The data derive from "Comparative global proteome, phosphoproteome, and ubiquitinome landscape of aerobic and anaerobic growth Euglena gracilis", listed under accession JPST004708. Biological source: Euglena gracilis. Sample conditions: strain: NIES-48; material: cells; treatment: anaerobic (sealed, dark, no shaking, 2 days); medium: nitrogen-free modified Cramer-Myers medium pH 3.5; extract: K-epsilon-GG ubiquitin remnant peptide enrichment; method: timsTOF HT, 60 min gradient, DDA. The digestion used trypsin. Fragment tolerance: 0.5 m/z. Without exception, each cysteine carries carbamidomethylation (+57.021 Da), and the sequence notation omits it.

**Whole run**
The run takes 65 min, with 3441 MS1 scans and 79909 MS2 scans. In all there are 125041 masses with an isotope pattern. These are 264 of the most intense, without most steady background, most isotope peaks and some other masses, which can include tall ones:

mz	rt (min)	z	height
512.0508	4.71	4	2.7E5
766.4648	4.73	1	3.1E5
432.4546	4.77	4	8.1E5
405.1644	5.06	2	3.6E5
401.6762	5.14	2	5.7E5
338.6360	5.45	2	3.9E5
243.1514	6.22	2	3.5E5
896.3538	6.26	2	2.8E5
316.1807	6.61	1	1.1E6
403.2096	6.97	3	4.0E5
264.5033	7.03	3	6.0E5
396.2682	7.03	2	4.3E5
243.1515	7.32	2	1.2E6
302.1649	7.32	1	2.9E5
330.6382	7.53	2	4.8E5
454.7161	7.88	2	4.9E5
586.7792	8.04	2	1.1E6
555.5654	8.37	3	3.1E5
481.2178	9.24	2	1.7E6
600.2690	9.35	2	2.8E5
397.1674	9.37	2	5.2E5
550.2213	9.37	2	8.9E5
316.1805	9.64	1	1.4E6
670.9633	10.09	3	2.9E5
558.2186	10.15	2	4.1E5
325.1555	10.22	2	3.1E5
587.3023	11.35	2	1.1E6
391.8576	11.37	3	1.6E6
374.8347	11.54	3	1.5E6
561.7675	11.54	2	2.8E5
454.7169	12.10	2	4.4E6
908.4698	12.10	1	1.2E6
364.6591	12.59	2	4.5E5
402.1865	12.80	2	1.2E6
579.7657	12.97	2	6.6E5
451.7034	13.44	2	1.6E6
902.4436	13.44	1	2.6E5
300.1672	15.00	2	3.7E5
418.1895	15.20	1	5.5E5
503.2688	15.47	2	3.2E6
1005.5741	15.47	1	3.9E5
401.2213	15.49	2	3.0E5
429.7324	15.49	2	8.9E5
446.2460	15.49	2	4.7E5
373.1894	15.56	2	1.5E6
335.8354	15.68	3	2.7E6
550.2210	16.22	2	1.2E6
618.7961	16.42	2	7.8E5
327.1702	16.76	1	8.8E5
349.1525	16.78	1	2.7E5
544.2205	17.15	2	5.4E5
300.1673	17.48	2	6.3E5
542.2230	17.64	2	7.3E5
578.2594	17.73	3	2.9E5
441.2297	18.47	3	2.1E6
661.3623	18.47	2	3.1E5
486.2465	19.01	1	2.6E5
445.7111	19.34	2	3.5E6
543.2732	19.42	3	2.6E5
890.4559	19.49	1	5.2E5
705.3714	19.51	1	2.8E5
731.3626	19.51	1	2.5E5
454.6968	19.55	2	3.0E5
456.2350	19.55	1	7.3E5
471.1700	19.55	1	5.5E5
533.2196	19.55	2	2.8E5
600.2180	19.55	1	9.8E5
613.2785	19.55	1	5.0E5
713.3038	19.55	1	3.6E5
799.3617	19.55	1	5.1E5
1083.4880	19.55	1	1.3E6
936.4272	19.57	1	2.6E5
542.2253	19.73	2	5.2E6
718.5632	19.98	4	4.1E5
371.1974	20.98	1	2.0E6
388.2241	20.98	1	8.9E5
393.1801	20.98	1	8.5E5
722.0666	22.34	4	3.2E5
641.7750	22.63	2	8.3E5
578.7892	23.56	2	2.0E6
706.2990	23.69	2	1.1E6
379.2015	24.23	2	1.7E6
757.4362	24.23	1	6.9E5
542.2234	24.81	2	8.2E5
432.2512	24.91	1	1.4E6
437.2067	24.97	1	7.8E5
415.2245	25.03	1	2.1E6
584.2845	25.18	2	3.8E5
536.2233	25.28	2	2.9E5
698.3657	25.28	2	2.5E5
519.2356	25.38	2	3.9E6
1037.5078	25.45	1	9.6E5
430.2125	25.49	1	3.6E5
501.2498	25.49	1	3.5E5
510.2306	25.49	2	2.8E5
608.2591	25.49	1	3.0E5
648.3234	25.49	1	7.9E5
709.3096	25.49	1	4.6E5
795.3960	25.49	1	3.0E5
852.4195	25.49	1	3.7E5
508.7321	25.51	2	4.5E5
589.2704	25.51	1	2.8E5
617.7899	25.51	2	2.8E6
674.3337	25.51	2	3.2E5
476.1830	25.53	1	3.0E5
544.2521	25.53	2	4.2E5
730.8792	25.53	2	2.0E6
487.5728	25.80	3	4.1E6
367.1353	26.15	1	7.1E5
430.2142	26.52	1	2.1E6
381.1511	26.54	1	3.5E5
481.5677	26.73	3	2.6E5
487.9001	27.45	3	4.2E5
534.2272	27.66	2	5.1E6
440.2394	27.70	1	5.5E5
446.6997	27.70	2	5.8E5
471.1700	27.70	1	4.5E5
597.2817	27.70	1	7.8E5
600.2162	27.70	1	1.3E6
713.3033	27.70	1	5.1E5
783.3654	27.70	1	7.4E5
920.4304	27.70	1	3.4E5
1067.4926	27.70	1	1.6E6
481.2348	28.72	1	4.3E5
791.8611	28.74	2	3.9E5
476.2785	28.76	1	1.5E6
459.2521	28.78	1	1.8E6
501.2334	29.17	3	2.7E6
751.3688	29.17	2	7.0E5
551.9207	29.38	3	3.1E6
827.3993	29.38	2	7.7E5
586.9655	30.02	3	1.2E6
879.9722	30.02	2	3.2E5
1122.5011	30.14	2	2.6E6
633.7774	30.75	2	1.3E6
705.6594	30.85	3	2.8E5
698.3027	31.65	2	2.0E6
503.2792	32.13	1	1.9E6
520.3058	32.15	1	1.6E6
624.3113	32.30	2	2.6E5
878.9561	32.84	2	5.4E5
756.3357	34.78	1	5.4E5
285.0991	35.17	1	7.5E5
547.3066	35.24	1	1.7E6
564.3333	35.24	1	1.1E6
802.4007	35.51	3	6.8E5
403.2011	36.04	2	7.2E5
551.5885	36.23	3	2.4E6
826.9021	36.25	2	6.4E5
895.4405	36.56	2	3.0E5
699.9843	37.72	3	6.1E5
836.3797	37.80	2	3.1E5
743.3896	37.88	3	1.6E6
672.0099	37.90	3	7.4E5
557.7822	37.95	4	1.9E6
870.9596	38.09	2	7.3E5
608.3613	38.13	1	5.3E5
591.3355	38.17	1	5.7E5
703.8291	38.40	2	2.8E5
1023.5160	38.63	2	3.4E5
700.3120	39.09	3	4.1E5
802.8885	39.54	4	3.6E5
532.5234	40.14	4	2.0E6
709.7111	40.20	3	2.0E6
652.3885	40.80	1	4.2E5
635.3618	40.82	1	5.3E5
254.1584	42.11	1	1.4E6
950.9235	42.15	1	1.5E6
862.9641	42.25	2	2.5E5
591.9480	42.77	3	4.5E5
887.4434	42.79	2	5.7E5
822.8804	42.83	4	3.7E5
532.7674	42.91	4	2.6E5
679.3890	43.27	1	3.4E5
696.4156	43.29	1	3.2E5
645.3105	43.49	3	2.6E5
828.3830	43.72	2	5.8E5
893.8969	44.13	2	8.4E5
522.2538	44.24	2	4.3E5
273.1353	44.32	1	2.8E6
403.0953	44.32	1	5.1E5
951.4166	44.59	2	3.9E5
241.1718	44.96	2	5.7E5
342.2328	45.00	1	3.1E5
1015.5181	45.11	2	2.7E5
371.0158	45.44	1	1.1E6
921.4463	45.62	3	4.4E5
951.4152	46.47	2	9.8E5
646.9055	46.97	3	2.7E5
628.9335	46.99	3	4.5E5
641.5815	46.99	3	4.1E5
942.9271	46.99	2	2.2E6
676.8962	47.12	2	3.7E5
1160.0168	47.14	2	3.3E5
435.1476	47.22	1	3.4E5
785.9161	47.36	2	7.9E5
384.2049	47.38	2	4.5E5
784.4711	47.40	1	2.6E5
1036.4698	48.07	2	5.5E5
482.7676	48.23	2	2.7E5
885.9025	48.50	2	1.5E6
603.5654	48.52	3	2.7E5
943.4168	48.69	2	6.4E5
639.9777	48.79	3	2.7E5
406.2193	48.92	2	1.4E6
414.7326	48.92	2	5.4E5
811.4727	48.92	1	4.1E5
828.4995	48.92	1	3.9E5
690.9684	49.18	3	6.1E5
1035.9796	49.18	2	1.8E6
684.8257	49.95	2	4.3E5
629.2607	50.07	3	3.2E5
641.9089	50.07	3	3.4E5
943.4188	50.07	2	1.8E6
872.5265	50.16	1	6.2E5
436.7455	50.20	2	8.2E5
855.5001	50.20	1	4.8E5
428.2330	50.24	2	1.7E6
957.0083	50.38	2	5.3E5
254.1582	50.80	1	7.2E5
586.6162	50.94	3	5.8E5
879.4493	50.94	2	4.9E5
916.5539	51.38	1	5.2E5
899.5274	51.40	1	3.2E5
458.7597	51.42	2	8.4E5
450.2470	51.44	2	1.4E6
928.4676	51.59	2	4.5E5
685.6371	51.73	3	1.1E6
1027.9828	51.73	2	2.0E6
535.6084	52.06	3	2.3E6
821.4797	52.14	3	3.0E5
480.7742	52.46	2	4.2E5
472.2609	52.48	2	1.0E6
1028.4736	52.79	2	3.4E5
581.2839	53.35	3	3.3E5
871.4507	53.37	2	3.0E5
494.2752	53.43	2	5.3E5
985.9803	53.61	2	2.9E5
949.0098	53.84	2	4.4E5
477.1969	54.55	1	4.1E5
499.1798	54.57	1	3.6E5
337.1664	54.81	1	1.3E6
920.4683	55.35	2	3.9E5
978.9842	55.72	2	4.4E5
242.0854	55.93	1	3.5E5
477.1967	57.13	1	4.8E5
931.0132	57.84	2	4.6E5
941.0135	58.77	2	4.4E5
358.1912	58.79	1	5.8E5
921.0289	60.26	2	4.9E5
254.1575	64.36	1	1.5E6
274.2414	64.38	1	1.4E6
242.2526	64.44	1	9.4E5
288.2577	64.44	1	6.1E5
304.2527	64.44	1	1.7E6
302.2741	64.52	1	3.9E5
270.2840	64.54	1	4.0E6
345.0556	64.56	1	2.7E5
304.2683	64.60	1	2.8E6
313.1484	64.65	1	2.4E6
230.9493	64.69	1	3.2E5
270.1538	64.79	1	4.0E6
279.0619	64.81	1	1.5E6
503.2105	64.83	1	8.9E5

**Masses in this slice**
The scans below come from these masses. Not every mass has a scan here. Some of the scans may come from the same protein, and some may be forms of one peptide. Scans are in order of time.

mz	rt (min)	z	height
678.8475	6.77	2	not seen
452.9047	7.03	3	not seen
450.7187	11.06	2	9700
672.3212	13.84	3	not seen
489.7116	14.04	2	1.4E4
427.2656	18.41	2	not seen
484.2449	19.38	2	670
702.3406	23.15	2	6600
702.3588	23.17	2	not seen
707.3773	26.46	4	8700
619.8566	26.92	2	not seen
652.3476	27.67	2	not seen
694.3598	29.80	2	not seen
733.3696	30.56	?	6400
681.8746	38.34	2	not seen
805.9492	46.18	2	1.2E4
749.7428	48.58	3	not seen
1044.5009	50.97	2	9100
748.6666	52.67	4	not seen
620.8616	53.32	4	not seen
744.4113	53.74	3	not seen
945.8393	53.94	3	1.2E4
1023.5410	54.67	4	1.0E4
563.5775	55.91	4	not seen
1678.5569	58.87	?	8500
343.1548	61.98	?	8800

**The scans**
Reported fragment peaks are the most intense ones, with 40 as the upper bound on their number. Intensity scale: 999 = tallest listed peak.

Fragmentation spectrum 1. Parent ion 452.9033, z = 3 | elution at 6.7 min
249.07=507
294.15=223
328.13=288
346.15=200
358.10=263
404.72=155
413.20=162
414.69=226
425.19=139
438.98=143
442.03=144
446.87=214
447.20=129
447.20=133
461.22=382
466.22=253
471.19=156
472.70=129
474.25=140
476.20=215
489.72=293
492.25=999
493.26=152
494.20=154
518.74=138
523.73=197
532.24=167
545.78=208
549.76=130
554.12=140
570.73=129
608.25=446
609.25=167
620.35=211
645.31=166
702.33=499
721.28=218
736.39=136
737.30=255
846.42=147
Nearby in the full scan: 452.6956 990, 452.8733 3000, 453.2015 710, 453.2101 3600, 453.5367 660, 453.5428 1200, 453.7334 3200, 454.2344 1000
Ions assigned: 294.15 = y2+; 492.25 = y4+; 620.35 = y5+; 489.72 = y8++; 545.78 = y9++; 494.20 = b4+; 608.25 = b5+; 737.30 = b6+; 532.24 = b9++; 474.25 = y4-H2O+; 846.42 = y7-NH3+; 249.07 = b2-H2O+; 476.20 = b4-H2O+; 472.70 = b8-H2O++; 466.22 = a4+; 447.20 = precursor-H2O+++; 493.26 = y4+ M+1; 609.25 = b5+ M+1
Plausible peptides:
  EHINNEKPTFK 0.99

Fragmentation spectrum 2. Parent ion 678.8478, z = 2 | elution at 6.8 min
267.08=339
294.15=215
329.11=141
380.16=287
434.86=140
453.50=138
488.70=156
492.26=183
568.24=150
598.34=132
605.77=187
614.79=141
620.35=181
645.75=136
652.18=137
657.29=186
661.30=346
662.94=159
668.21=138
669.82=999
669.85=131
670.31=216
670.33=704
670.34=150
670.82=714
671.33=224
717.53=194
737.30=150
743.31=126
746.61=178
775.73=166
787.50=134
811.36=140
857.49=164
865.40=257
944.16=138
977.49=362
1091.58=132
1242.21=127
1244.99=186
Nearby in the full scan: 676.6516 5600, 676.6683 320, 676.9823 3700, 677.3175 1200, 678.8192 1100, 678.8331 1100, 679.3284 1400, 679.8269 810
The same neutral mass as scan 1, in a different charge state and at about the same time. The peaks in common include that scan's b6+, y2+, y4+ and y5+.
Ions assigned: 294.15 = y2+; 492.26 = y4+; 620.35 = y5+; 977.49 = y8+; 614.79 = y10++; 267.08 = b2+; 380.16 = b3+; 737.30 = b6+; 865.40 = b7+; 669.82 = precursor-H2O++; 670.82 = precursor-NH3++
Plausible peptides:
  EHINNEKPTFK 0.99

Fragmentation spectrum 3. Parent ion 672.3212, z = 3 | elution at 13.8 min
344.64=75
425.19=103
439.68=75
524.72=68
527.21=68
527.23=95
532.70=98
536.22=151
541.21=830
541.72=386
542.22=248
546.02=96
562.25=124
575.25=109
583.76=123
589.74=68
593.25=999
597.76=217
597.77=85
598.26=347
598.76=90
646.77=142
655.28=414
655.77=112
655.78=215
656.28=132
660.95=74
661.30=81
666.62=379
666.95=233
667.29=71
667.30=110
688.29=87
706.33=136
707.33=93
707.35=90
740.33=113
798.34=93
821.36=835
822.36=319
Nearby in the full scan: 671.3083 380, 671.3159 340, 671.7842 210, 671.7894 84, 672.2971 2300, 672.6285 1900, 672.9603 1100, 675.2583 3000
Ions assigned: 536.22 = y5+; 593.25 = y6+; 706.33 = y7+; 821.36 = y8+; 524.72 = y10++; 425.19 = b4+; 562.25 = b5+; 541.21 = b10++; 598.26 = b11++; 655.28 = b12++; 740.33 = b14++; 575.25 = y6-H2O+; 688.29 = y7-H2O+; 666.62 = precursor-H2O+++; 822.36 = y8+ M+1
Plausible peptides:
  TSVHHYAGNNIDLGTACGK 0.90

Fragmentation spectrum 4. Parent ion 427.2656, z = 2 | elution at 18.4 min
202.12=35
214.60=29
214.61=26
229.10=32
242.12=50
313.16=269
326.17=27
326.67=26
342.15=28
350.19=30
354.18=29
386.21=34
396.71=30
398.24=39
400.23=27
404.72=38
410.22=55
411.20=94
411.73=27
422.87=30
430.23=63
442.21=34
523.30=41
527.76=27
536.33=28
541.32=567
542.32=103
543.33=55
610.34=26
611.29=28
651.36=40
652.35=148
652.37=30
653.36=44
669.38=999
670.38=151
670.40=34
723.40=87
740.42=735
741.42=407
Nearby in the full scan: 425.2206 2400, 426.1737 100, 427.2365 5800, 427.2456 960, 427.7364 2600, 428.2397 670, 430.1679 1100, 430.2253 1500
Ions assigned: 214.60 = y4++; 541.32 = y5+; 669.38 = y6+; 740.42 = y7+; 313.16 = b3+; 523.30 = b5+; 410.22 = y4-H2O+; 411.20 = y4-NH3+; 652.35 = y6-NH3+; 723.40 = y7-NH3+; 398.24 = a4+; 542.32 = y5+ M+1; 670.38 = y6+ M+1; 741.42 = y7+ M+1
Plausible peptides:
  IAQIPVGR 0.99

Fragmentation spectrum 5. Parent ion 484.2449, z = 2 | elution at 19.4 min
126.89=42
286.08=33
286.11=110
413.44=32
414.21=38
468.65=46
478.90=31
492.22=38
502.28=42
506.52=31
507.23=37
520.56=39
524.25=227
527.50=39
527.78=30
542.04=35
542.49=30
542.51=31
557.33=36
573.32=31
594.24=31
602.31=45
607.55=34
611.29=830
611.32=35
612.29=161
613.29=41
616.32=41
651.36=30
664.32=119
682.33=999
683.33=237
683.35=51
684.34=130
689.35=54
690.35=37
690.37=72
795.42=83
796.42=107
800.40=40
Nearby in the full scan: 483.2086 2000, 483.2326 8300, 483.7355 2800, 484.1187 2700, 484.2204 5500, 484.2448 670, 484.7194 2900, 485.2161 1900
Ions assigned: 524.25 = y4+; 611.29 = y5+; 682.33 = y6+; 795.42 = y7+; 286.11 = b3+; 507.23 = y4-NH3+; 594.24 = y5-NH3+; 573.32 = b6-H2O+; 664.32 = y6-H2O+ or a7+; 683.33 = y6+ M+1
Plausible peptides:
  GDIASFTTR 0.99

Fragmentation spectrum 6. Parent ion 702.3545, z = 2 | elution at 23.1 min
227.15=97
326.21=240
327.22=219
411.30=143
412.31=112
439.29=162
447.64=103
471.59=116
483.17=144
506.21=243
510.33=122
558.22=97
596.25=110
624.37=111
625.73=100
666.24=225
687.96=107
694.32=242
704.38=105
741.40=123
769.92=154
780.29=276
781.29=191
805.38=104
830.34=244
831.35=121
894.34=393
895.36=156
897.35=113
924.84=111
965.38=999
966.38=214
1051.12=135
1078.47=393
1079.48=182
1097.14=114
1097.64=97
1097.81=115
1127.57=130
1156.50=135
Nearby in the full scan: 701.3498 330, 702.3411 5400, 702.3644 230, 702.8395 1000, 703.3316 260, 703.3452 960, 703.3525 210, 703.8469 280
Ions assigned: 506.21 = y4+; 666.24 = y5+; 780.29 = y6+; 894.34 = y7+; 447.64 = y7++; 965.38 = y8+; 483.17 = y8++; 1078.47 = y9+; 596.25 = y10++; 326.21 = b3+; 439.29 = b4+; 510.33 = b5+; 624.37 = b6+; 411.30 = a4+; 895.36 = y7+ M+1; 966.38 = y8+ M+1; 1079.48 = y9+ M+1
Plausible peptides:
  LVIIANNCSPM[Oxidation]R 0.99

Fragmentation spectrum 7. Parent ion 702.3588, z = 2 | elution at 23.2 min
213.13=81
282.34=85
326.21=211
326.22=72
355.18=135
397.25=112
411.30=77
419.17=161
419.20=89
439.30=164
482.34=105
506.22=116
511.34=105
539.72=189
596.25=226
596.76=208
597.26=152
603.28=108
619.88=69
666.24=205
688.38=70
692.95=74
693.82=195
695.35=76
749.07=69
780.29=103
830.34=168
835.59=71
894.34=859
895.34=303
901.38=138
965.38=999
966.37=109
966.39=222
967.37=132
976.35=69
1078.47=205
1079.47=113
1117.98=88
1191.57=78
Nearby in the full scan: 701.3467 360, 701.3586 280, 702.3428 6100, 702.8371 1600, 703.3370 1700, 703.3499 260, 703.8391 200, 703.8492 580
The same precursor as scan 6 and at about the same time. Shared peaks include scan 6's b4+, y4+, y5+, y6+, y7+, y8+, y9+ and y10++.
Ions assigned: 419.17 = y3+; 506.22 = y4+; 666.24 = y5+; 780.29 = y6+; 894.34 = y7+; 965.38 = y8+; 1078.47 = y9+; 539.72 = y9++; 1191.57 = y10+; 596.25 = y10++; 213.13 = b2+; 326.21 = b3+; 439.30 = b4+; 411.30 = a4+; 482.34 = a5+; 895.34 = y7+ M+1; 966.37 = y8+ M+1; 1079.47 = y9+ M+1
Plausible peptides:
  LVIIANNCSPM[Oxidation]R 0.99

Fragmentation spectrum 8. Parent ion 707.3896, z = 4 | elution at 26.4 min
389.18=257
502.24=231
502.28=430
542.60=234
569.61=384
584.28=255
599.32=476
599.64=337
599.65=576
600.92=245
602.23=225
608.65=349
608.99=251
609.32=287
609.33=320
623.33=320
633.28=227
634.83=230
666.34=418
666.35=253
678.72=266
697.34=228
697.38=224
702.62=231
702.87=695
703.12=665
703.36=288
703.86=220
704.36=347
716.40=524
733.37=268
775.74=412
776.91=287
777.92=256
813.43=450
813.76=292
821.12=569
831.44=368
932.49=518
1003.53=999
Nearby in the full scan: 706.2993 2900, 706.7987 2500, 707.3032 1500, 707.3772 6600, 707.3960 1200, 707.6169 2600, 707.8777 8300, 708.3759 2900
Ions assigned: 389.18 = y3+; 502.28 = y4+; 716.40 = y6+; 831.44 = y7+; 932.49 = y8+; 1003.53 = y9+; 584.28 = b5+; 697.34 = b6+; 608.99 = b17+++; 666.34 = b19+++; 813.76 = b23+++; 702.87 = precursor-H2O++++
Plausible peptides:
  GQRELIIGDRQTGKTAVATDTILNQK 0.90

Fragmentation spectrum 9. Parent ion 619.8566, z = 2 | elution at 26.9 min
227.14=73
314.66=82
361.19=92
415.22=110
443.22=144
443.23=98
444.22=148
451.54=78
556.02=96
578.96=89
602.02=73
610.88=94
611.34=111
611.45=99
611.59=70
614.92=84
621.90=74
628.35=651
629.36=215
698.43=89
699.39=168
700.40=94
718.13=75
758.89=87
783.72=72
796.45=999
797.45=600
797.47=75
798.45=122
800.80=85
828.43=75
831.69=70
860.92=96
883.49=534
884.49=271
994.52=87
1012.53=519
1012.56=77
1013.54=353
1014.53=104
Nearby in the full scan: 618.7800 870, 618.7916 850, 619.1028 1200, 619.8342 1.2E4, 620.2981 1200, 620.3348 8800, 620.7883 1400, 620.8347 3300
Ions assigned: 361.19 = y3+; 628.35 = y6+; 314.66 = y6++; 699.39 = y7+; 796.45 = y8+; 883.49 = y9+; 1012.53 = y10+; 227.14 = b2+; 443.22 = b4+; 994.52 = y10-H2O+; 415.22 = a4+; 610.88 = precursor-H2O++; 629.36 = y6+ M+1; 700.40 = y7+ M+1; 797.45 = y8+ M+1; 884.49 = y9+ M+1
Plausible peptides:
  LIESPAPGIVSR 0.99

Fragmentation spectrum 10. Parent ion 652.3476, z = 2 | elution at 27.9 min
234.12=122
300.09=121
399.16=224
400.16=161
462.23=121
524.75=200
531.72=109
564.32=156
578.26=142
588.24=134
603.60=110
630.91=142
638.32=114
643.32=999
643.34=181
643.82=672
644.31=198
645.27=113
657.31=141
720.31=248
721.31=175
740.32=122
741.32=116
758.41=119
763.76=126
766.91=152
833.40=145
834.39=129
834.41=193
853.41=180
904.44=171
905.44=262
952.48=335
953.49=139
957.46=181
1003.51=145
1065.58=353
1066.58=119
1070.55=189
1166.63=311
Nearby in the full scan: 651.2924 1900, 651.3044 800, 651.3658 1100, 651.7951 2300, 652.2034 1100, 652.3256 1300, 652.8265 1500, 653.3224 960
Ions assigned: 234.12 = y2+; 462.23 = y4+; 740.32 = y6+; 853.41 = y7+; 952.48 = y8+; 1065.58 = y9+; 1166.63 = y10+; 564.32 = b5+; 957.46 = b8+; 1070.55 = b9+; 643.32 = precursor-H2O++; 953.49 = y8+ M+1; 1066.58 = y9+ M+1
Plausible peptides:
  HTLVIYDDLSK 0.99

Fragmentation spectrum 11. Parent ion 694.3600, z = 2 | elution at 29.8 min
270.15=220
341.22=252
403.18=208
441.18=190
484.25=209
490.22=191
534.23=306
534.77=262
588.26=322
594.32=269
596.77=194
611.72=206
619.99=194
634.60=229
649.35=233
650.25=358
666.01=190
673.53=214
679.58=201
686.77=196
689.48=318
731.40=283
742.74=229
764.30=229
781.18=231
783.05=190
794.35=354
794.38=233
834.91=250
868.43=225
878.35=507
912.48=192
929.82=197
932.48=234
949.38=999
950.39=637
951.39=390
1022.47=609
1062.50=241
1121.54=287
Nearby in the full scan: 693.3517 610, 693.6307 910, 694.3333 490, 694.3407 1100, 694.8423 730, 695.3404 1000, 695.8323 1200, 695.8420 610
Compared with scan 6, this peptide measures about 15.99 Da lighter. Shifted by that mass: scan 6's y4+ to 490.22, y5+ to 650.25, y6+ to 764.30, y7+ to 878.35, y8+ to 949.38.
Ions assigned: 403.18 = y3+; 490.22 = y4+; 650.25 = y5+; 764.30 = y6+; 878.35 = y7+; 949.38 = y8+; 1062.50 = y9+; 588.26 = y10++; 950.39 = y8+ M+1
Plausible peptides:
  LVIIANNCSPMR 0.99

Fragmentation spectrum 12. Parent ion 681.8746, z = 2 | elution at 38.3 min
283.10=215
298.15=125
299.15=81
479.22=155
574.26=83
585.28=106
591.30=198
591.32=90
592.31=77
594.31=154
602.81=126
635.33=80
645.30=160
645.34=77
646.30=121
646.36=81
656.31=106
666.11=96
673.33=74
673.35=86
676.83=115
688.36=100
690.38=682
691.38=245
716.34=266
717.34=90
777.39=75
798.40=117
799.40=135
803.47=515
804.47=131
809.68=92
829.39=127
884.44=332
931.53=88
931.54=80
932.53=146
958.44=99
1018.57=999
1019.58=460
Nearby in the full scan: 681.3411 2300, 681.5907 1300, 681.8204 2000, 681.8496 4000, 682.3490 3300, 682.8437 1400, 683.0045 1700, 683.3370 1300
Ions assigned: 591.30 = y5+; 690.38 = y6+; 803.47 = y7+; 931.53 = y8+; 1018.57 = y9+; 602.81 = y11++; 574.26 = y5-NH3+; 656.31 = b7-NH3+; 645.34 = a7+; 691.38 = y6+ M+1; 804.47 = y7+ M+1; 1019.58 = y9+ M+1
Plausible peptides:
  ASSVSQIVTTLEK 0.99

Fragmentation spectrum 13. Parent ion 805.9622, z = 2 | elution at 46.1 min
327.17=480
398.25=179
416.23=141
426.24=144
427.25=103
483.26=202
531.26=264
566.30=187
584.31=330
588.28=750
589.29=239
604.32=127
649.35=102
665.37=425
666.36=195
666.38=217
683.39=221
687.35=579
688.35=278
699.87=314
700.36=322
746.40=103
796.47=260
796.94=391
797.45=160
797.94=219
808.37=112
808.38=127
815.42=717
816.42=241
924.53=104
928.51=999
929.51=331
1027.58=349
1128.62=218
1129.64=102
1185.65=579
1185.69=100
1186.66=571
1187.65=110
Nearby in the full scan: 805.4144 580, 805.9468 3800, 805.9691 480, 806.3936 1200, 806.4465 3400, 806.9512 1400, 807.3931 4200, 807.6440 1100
Ions assigned: 416.23 = y4+; 531.26 = y5+; 588.28 = y6+; 687.35 = y7+; 815.42 = y8+; 928.51 = y9+; 1027.58 = y10+; 1128.62 = y11+; 1185.65 = y12+; 700.36 = y14++; 327.17 = b3+; 426.24 = b4+; 483.26 = b5+; 584.31 = b6+; 683.39 = b7+; 796.47 = b8+; 924.53 = b9+; 566.30 = b6-H2O+; 665.37 = b7-H2O+; 398.25 = a4+ or y4-H2O+; 796.94 = precursor-H2O++; 589.29 = y6+ M+1; 688.35 = y7+ M+1; 816.42 = y8+ M+1; 929.51 = y9+ M+1; 1129.64 = y11+ M+1
Plausible peptides:
  IVNVGTVLQVGDGIAR 0.99

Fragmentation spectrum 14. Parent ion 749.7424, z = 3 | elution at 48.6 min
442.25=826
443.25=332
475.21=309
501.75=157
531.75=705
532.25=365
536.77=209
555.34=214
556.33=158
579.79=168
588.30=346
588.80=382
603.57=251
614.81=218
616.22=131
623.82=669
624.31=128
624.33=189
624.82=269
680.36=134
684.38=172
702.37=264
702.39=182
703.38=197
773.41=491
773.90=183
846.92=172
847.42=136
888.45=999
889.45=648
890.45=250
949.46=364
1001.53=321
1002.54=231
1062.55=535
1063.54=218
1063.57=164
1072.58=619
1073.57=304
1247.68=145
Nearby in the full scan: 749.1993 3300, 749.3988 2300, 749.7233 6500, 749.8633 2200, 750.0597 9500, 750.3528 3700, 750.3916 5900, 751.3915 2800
Ions assigned: 442.25 = y4+; 555.34 = y5+; 702.37 = y6+; 773.41 = y7+; 888.45 = y8+; 1001.53 = y9+; 501.75 = y9++; 1072.58 = y10+; 536.77 = y10++; 949.46 = b9+; 475.21 = b9++; 1062.55 = b10+; 531.75 = b10++; 588.80 = b11++; 623.82 = b12++; 680.36 = b13++; 773.90 = b15++; 846.92 = b16++; 684.38 = y6-H2O+; 614.81 = b12-H2O++; 579.79 = b11-NH3++ or b11-H2O++; 443.25 = y4+ M+1; 889.45 = y8+ M+1; 1002.54 = y9+ M+1; 1063.54 = b10+ M+1; 1073.57 = y10+ M+1
Plausible peptides:
  SVHEPLQTGLIAIDAM[Oxidation]IPIGR 0.90

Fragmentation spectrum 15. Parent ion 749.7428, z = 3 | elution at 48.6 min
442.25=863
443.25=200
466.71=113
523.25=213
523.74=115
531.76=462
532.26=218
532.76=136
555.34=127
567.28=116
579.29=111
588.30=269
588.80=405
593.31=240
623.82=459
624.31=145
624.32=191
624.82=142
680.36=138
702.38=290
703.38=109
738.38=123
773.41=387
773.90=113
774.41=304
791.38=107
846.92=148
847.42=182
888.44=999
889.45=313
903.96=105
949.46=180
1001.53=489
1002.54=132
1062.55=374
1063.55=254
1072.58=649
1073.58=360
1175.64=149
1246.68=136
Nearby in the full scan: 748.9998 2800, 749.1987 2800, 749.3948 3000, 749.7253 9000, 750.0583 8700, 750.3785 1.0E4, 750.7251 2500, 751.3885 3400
Same precursor as scan 14 and at about the same time. Recurring here: scan 14's b16++, y4+, y5+, y6+, y7+, y8+, y9+ and y10+.
Ions assigned: 442.25 = y4+; 555.34 = y5+; 702.38 = y6+; 773.41 = y7+; 888.44 = y8+; 1001.53 = y9+; 1072.58 = y10+; 593.31 = y11++; 791.38 = b7+; 949.46 = b9+; 1062.55 = b10+; 531.76 = b10++; 1175.64 = b11+; 588.80 = b11++; 1246.68 = b12+; 623.82 = b12++; 680.36 = b13++; 738.38 = b14++; 773.90 = b15++; 847.42 = b16++; 903.96 = b17++; 579.29 = b11-H2O++; 523.25 = b10-NH3++ or b10-H2O++; 443.25 = y4+ M+1; 703.38 = y6+ M+1; 889.45 = y8+ M+1; 1002.54 = y9+ M+1; 1063.55 = b10+ M+1; 1073.58 = y10+ M+1
Plausible peptides:
  SVHEPLQTGLIAIDAM[Oxidation]IPIGR 0.99

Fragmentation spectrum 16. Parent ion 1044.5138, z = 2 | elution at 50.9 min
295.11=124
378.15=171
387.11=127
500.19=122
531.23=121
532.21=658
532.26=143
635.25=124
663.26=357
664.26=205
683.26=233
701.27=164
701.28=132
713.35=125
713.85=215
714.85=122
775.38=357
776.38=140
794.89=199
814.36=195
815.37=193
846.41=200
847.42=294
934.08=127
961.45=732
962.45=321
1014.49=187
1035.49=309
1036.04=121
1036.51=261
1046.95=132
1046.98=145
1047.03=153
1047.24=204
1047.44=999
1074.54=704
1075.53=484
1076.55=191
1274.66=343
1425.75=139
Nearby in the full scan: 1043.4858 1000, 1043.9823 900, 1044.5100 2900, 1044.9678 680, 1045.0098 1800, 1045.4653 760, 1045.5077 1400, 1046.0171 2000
Ions assigned: 775.38 = y7+; 846.41 = y8+; 961.45 = y9+; 1074.54 = y10+; 1274.66 = y12+; 847.42 = y16++; 295.11 = b2+; 701.27 = b6+; 814.36 = b7+; 1014.49 = b9+; 378.15 = b3-H2O+; 683.26 = b6-H2O+; 1035.49 = precursor-H2O++; 776.38 = y7+ M+1; 962.45 = y9+ M+1; 1075.53 = y10+ M+1
Plausible peptides:
  FFTASM[Oxidation]LSIIDAGDSDIIR 0.90

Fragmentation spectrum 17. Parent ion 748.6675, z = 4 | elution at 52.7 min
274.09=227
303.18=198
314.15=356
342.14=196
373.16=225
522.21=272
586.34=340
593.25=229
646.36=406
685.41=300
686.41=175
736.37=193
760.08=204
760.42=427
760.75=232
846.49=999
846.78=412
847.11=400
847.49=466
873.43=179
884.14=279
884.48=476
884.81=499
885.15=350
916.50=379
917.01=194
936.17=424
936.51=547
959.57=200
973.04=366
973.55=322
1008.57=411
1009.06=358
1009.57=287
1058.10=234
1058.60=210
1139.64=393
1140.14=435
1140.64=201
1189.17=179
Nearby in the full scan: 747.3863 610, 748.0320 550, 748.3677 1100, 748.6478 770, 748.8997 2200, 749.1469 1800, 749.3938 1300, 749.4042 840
Ions assigned: 303.18 = y2+; 646.36 = y5+; 846.49 = y7+; 959.57 = y8+; 760.08 = y14++; 916.50 = y17++; 973.04 = y18++; 1008.57 = y19++; 1058.10 = y20++; 1140.14 = y21++; 1189.17 = y22++; 884.48 = y24+++; 936.51 = y26+++; 342.14 = b4+
Plausible peptides:
  GQGVICVYVAIGQKASSVSQIVTTLEKR 0.99

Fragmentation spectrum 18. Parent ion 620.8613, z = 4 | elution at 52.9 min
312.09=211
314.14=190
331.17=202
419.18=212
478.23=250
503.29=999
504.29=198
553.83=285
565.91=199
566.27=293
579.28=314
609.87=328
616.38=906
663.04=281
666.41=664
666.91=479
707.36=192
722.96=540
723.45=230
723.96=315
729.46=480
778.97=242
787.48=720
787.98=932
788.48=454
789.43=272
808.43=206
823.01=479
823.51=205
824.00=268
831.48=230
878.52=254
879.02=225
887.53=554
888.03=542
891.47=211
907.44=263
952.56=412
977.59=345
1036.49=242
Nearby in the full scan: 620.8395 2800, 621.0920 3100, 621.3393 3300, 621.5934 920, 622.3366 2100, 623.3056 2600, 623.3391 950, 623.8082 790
Ions assigned: 503.29 = y4+; 616.38 = y5+; 729.46 = y6+; 977.59 = y8+; 609.87 = y10++; 666.41 = y11++; 722.96 = y12++; 787.98 = y13++; 823.01 = y14++; 887.53 = y15++; 331.17 = b3+; 478.23 = b4+; 579.28 = b5+; 707.36 = b6+; 419.18 = b7++; 907.44 = b8+; 1036.49 = b9+; 878.52 = y15-H2O++; 314.14 = b3-NH3+; 566.27 = b10-H2O++; 808.43 = a7+; 504.29 = y4+ M+1
Plausible peptides:
  TKTFTQEAELLLKFTIIDLKK 0.99

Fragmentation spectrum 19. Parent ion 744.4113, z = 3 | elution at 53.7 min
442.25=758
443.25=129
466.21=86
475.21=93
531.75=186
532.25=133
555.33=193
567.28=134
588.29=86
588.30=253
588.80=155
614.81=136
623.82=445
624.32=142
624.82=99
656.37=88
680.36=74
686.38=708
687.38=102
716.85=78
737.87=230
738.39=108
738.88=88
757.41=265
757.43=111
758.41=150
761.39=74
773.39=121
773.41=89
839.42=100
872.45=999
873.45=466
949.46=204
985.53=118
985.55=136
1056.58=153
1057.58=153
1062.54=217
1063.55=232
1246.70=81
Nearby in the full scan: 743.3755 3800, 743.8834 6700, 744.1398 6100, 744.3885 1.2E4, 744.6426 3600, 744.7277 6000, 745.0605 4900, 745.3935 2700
Against scan 14, the neutral mass is about 15.99 Da lighter. The peaks in common include that scan's b9++, b10+, b10++, b11++, b12++, b13++, y4+ and y5+. Shifted by that mass, divided by the ion's charge: that scan's b16++ to 839.42, y6+ to 686.38, y7+ to 757.41, y8+ to 872.45, y9+ to 985.55.
Ions assigned: 442.25 = y4+; 555.33 = y5+; 686.38 = y6+; 757.41 = y7+; 872.45 = y8+; 985.55 = y9+; 1056.58 = y10+; 949.46 = b9+; 475.21 = b9++; 1062.54 = b10+; 531.75 = b10++; 588.30 = b11++; 1246.70 = b12+; 623.82 = b12++; 680.36 = b13++; 737.87 = b14++; 839.42 = b16++; 1063.55 = y20-H2O++; 614.81 = b12-H2O++; 773.39 = b7-H2O+ or b15++; 443.25 = y4+ M+1; 687.38 = y6+ M+1; 873.45 = y8+ M+1
Plausible peptides:
  SVHEPLQTGLIAIDAMIPIGR 0.90

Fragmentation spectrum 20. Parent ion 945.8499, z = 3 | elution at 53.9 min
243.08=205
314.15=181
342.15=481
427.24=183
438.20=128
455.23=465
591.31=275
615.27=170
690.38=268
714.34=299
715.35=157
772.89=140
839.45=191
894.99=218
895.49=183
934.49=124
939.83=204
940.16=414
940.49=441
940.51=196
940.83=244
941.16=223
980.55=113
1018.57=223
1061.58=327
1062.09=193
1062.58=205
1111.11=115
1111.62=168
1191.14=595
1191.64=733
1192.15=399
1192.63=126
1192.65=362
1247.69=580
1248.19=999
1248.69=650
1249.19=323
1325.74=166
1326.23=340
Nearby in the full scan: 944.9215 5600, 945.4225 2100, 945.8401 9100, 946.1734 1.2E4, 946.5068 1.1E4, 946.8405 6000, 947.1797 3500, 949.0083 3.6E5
Against scan 17, this peptide measures about 156.11 Da lighter. The peaks in common include scan 17's b4+. Moved by the same mass, divided by the ion's charge: that scan's y7+ to 690.38 (y6+ here), y18++ to 894.99 (y17++ here).
Ions assigned: 591.31 = y5+; 690.38 = y6+; 1018.57 = y9+; 894.99 = y17++; 980.55 = y19++; 1061.58 = y20++; 1111.62 = y21++; 1191.64 = y22++; 1247.69 = y23++; 1325.74 = y25++; 243.08 = b3+; 342.15 = b4+; 455.23 = b5+; 615.27 = b6+; 714.34 = b7+; 772.89 = b15++; 438.20 = b5-NH3+; 314.15 = a4+; 427.24 = a5+; 940.16 = precursor-H2O+++; 715.35 = b7+ M+1
Plausible peptides:
  GQGVICVYVAIGQKASSVSQIVTTLEK 0.90

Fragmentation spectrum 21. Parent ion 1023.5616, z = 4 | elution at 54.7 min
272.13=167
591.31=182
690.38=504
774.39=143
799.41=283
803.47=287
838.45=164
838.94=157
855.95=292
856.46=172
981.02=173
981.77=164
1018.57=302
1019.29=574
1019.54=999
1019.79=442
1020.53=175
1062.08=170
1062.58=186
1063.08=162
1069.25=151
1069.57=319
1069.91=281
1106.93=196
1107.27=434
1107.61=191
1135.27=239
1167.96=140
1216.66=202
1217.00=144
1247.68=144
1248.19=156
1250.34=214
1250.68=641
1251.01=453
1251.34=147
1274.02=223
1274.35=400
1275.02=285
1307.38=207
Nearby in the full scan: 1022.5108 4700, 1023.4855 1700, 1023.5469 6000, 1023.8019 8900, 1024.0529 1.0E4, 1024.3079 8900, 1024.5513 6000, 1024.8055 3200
Against scan 20, the neutral mass is about 1255.69 Da heavier. Shared peaks include scan 20's y5+, y6+, y9+, y20++ and y23++.
Ions assigned: 591.31 = y5+; 690.38 = y6+; 803.47 = y7+; 1018.57 = y9+; 838.45 = y16++; 1062.08 = y20++; 1247.68 = y23++; 1069.57 = y30+++; 1107.27 = y31+++; 1216.66 = y34+++; 1250.68 = y35+++; 1274.35 = y36+++; 1307.38 = y37+++; 272.13 = b3+; 799.41 = b16++; 855.95 = b17++; 1167.96 = b34+++; 1019.29 = precursor-H2O++++
Plausible peptides:
  TAVATDTILNQKGQGVICVYVAIGQKASSVSQIVTTLEK 0.90

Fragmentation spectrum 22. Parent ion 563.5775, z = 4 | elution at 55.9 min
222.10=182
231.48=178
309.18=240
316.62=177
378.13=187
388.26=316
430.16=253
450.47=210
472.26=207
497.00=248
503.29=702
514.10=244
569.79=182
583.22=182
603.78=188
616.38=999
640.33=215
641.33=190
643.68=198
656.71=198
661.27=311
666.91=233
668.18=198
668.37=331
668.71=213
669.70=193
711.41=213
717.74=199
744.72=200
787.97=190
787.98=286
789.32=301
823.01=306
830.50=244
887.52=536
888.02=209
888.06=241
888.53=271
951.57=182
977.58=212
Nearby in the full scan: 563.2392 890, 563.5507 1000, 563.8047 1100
Compared with scan 18, the neutral mass is about 229.14 Da lighter. Shared peaks include scan 18's y4+, y5+, y8+, y11++, y13++, y14++ and y15++.
Ions assigned: 388.26 = y3+; 503.29 = y4+; 616.38 = y5+; 830.50 = y7+; 977.58 = y8+; 666.91 = y11++; 787.98 = y13++; 823.01 = y14++; 887.52 = y15++; 951.57 = y16++; 668.37 = y17+++; 717.74 = y18+++; 661.27 = b6-NH3+; 789.32 = b7-H2O+; 711.41 = b12++ or y6-H2O+
Plausible peptides:
  TFTQEAELLLKFTIIDLKK 0.99

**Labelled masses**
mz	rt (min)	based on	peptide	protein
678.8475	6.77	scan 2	EHINNEKPTFK	atpA
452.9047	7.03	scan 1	EHINNEKPTFK	atpA
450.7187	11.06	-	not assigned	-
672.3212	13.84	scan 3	TSVHHYAGNNIDLGTACGK	60S large subunit ribosomal protein eL30 (A0A7L5NT21)
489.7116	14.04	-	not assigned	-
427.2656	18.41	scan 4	IAQIPVGR	atpA
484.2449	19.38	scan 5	GDIASFTTR	atpA
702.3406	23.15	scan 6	LVIIANNCSPM[Oxidation]R	60S large subunit ribosomal protein eL30 (A0A7L5NT21)
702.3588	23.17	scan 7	LVIIANNCSPM[Oxidation]R	60S large subunit ribosomal protein eL30 (A0A7L5NT21)
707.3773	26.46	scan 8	GQRELIIGDRQTGKTAVATDTILNQK	atpA
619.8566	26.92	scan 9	LIESPAPGIVSR	atpA
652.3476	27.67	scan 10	HTLVIYDDLSK	atpA
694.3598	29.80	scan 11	LVIIANNCSPMR	60S large subunit ribosomal protein eL30 (A0A7L5NT21)
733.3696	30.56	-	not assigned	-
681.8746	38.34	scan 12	ASSVSQIVTTLEK	atpA
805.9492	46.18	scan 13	IVNVGTVLQVGDGIAR	atpA
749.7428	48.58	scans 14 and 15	SVHEPLQTGLIAIDAM[Oxidation]IPIGR	atpA
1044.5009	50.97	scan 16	FFTASM[Oxidation]LSIIDAGDSDIIR	60S large subunit ribosomal protein eL30 (A0A7L5NT21)
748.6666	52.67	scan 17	GQGVICVYVAIGQKASSVSQIVTTLEKR	atpA
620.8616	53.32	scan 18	TKTFTQEAELLLKFTIIDLKK	atpA
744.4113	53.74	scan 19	SVHEPLQTGLIAIDAMIPIGR	atpA
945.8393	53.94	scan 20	GQGVICVYVAIGQKASSVSQIVTTLEK	atpA
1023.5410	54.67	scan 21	TAVATDTILNQKGQGVICVYVAIGQKASSVSQIVTTLEK	atpA
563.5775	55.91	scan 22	TFTQEAELLLKFTIIDLKK	atpA
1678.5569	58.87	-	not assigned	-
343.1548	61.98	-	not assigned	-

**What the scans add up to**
- Scans 1, 2, 4, 5, 8, 9, 10, 12, 13, 14, 15, 17, 18, 19, 20, 21 and 22: 14 peptides of ATP synthase subunit alpha, chloroplastic (atpA, P30392, Euglena gracilis). These scans cover residues 26-41, 95-102, 120-140, 142-216, 256-266, 463-473 and 479-499 of its 506 residues.
- Scans 3, 6, 7, 11 and 16: 3 peptides of 60S large subunit ribosomal protein eL30 (A0A7L5NT21, Euglena gracilis). These scans cover residues 44-55 and 68-105 of its 109 residues.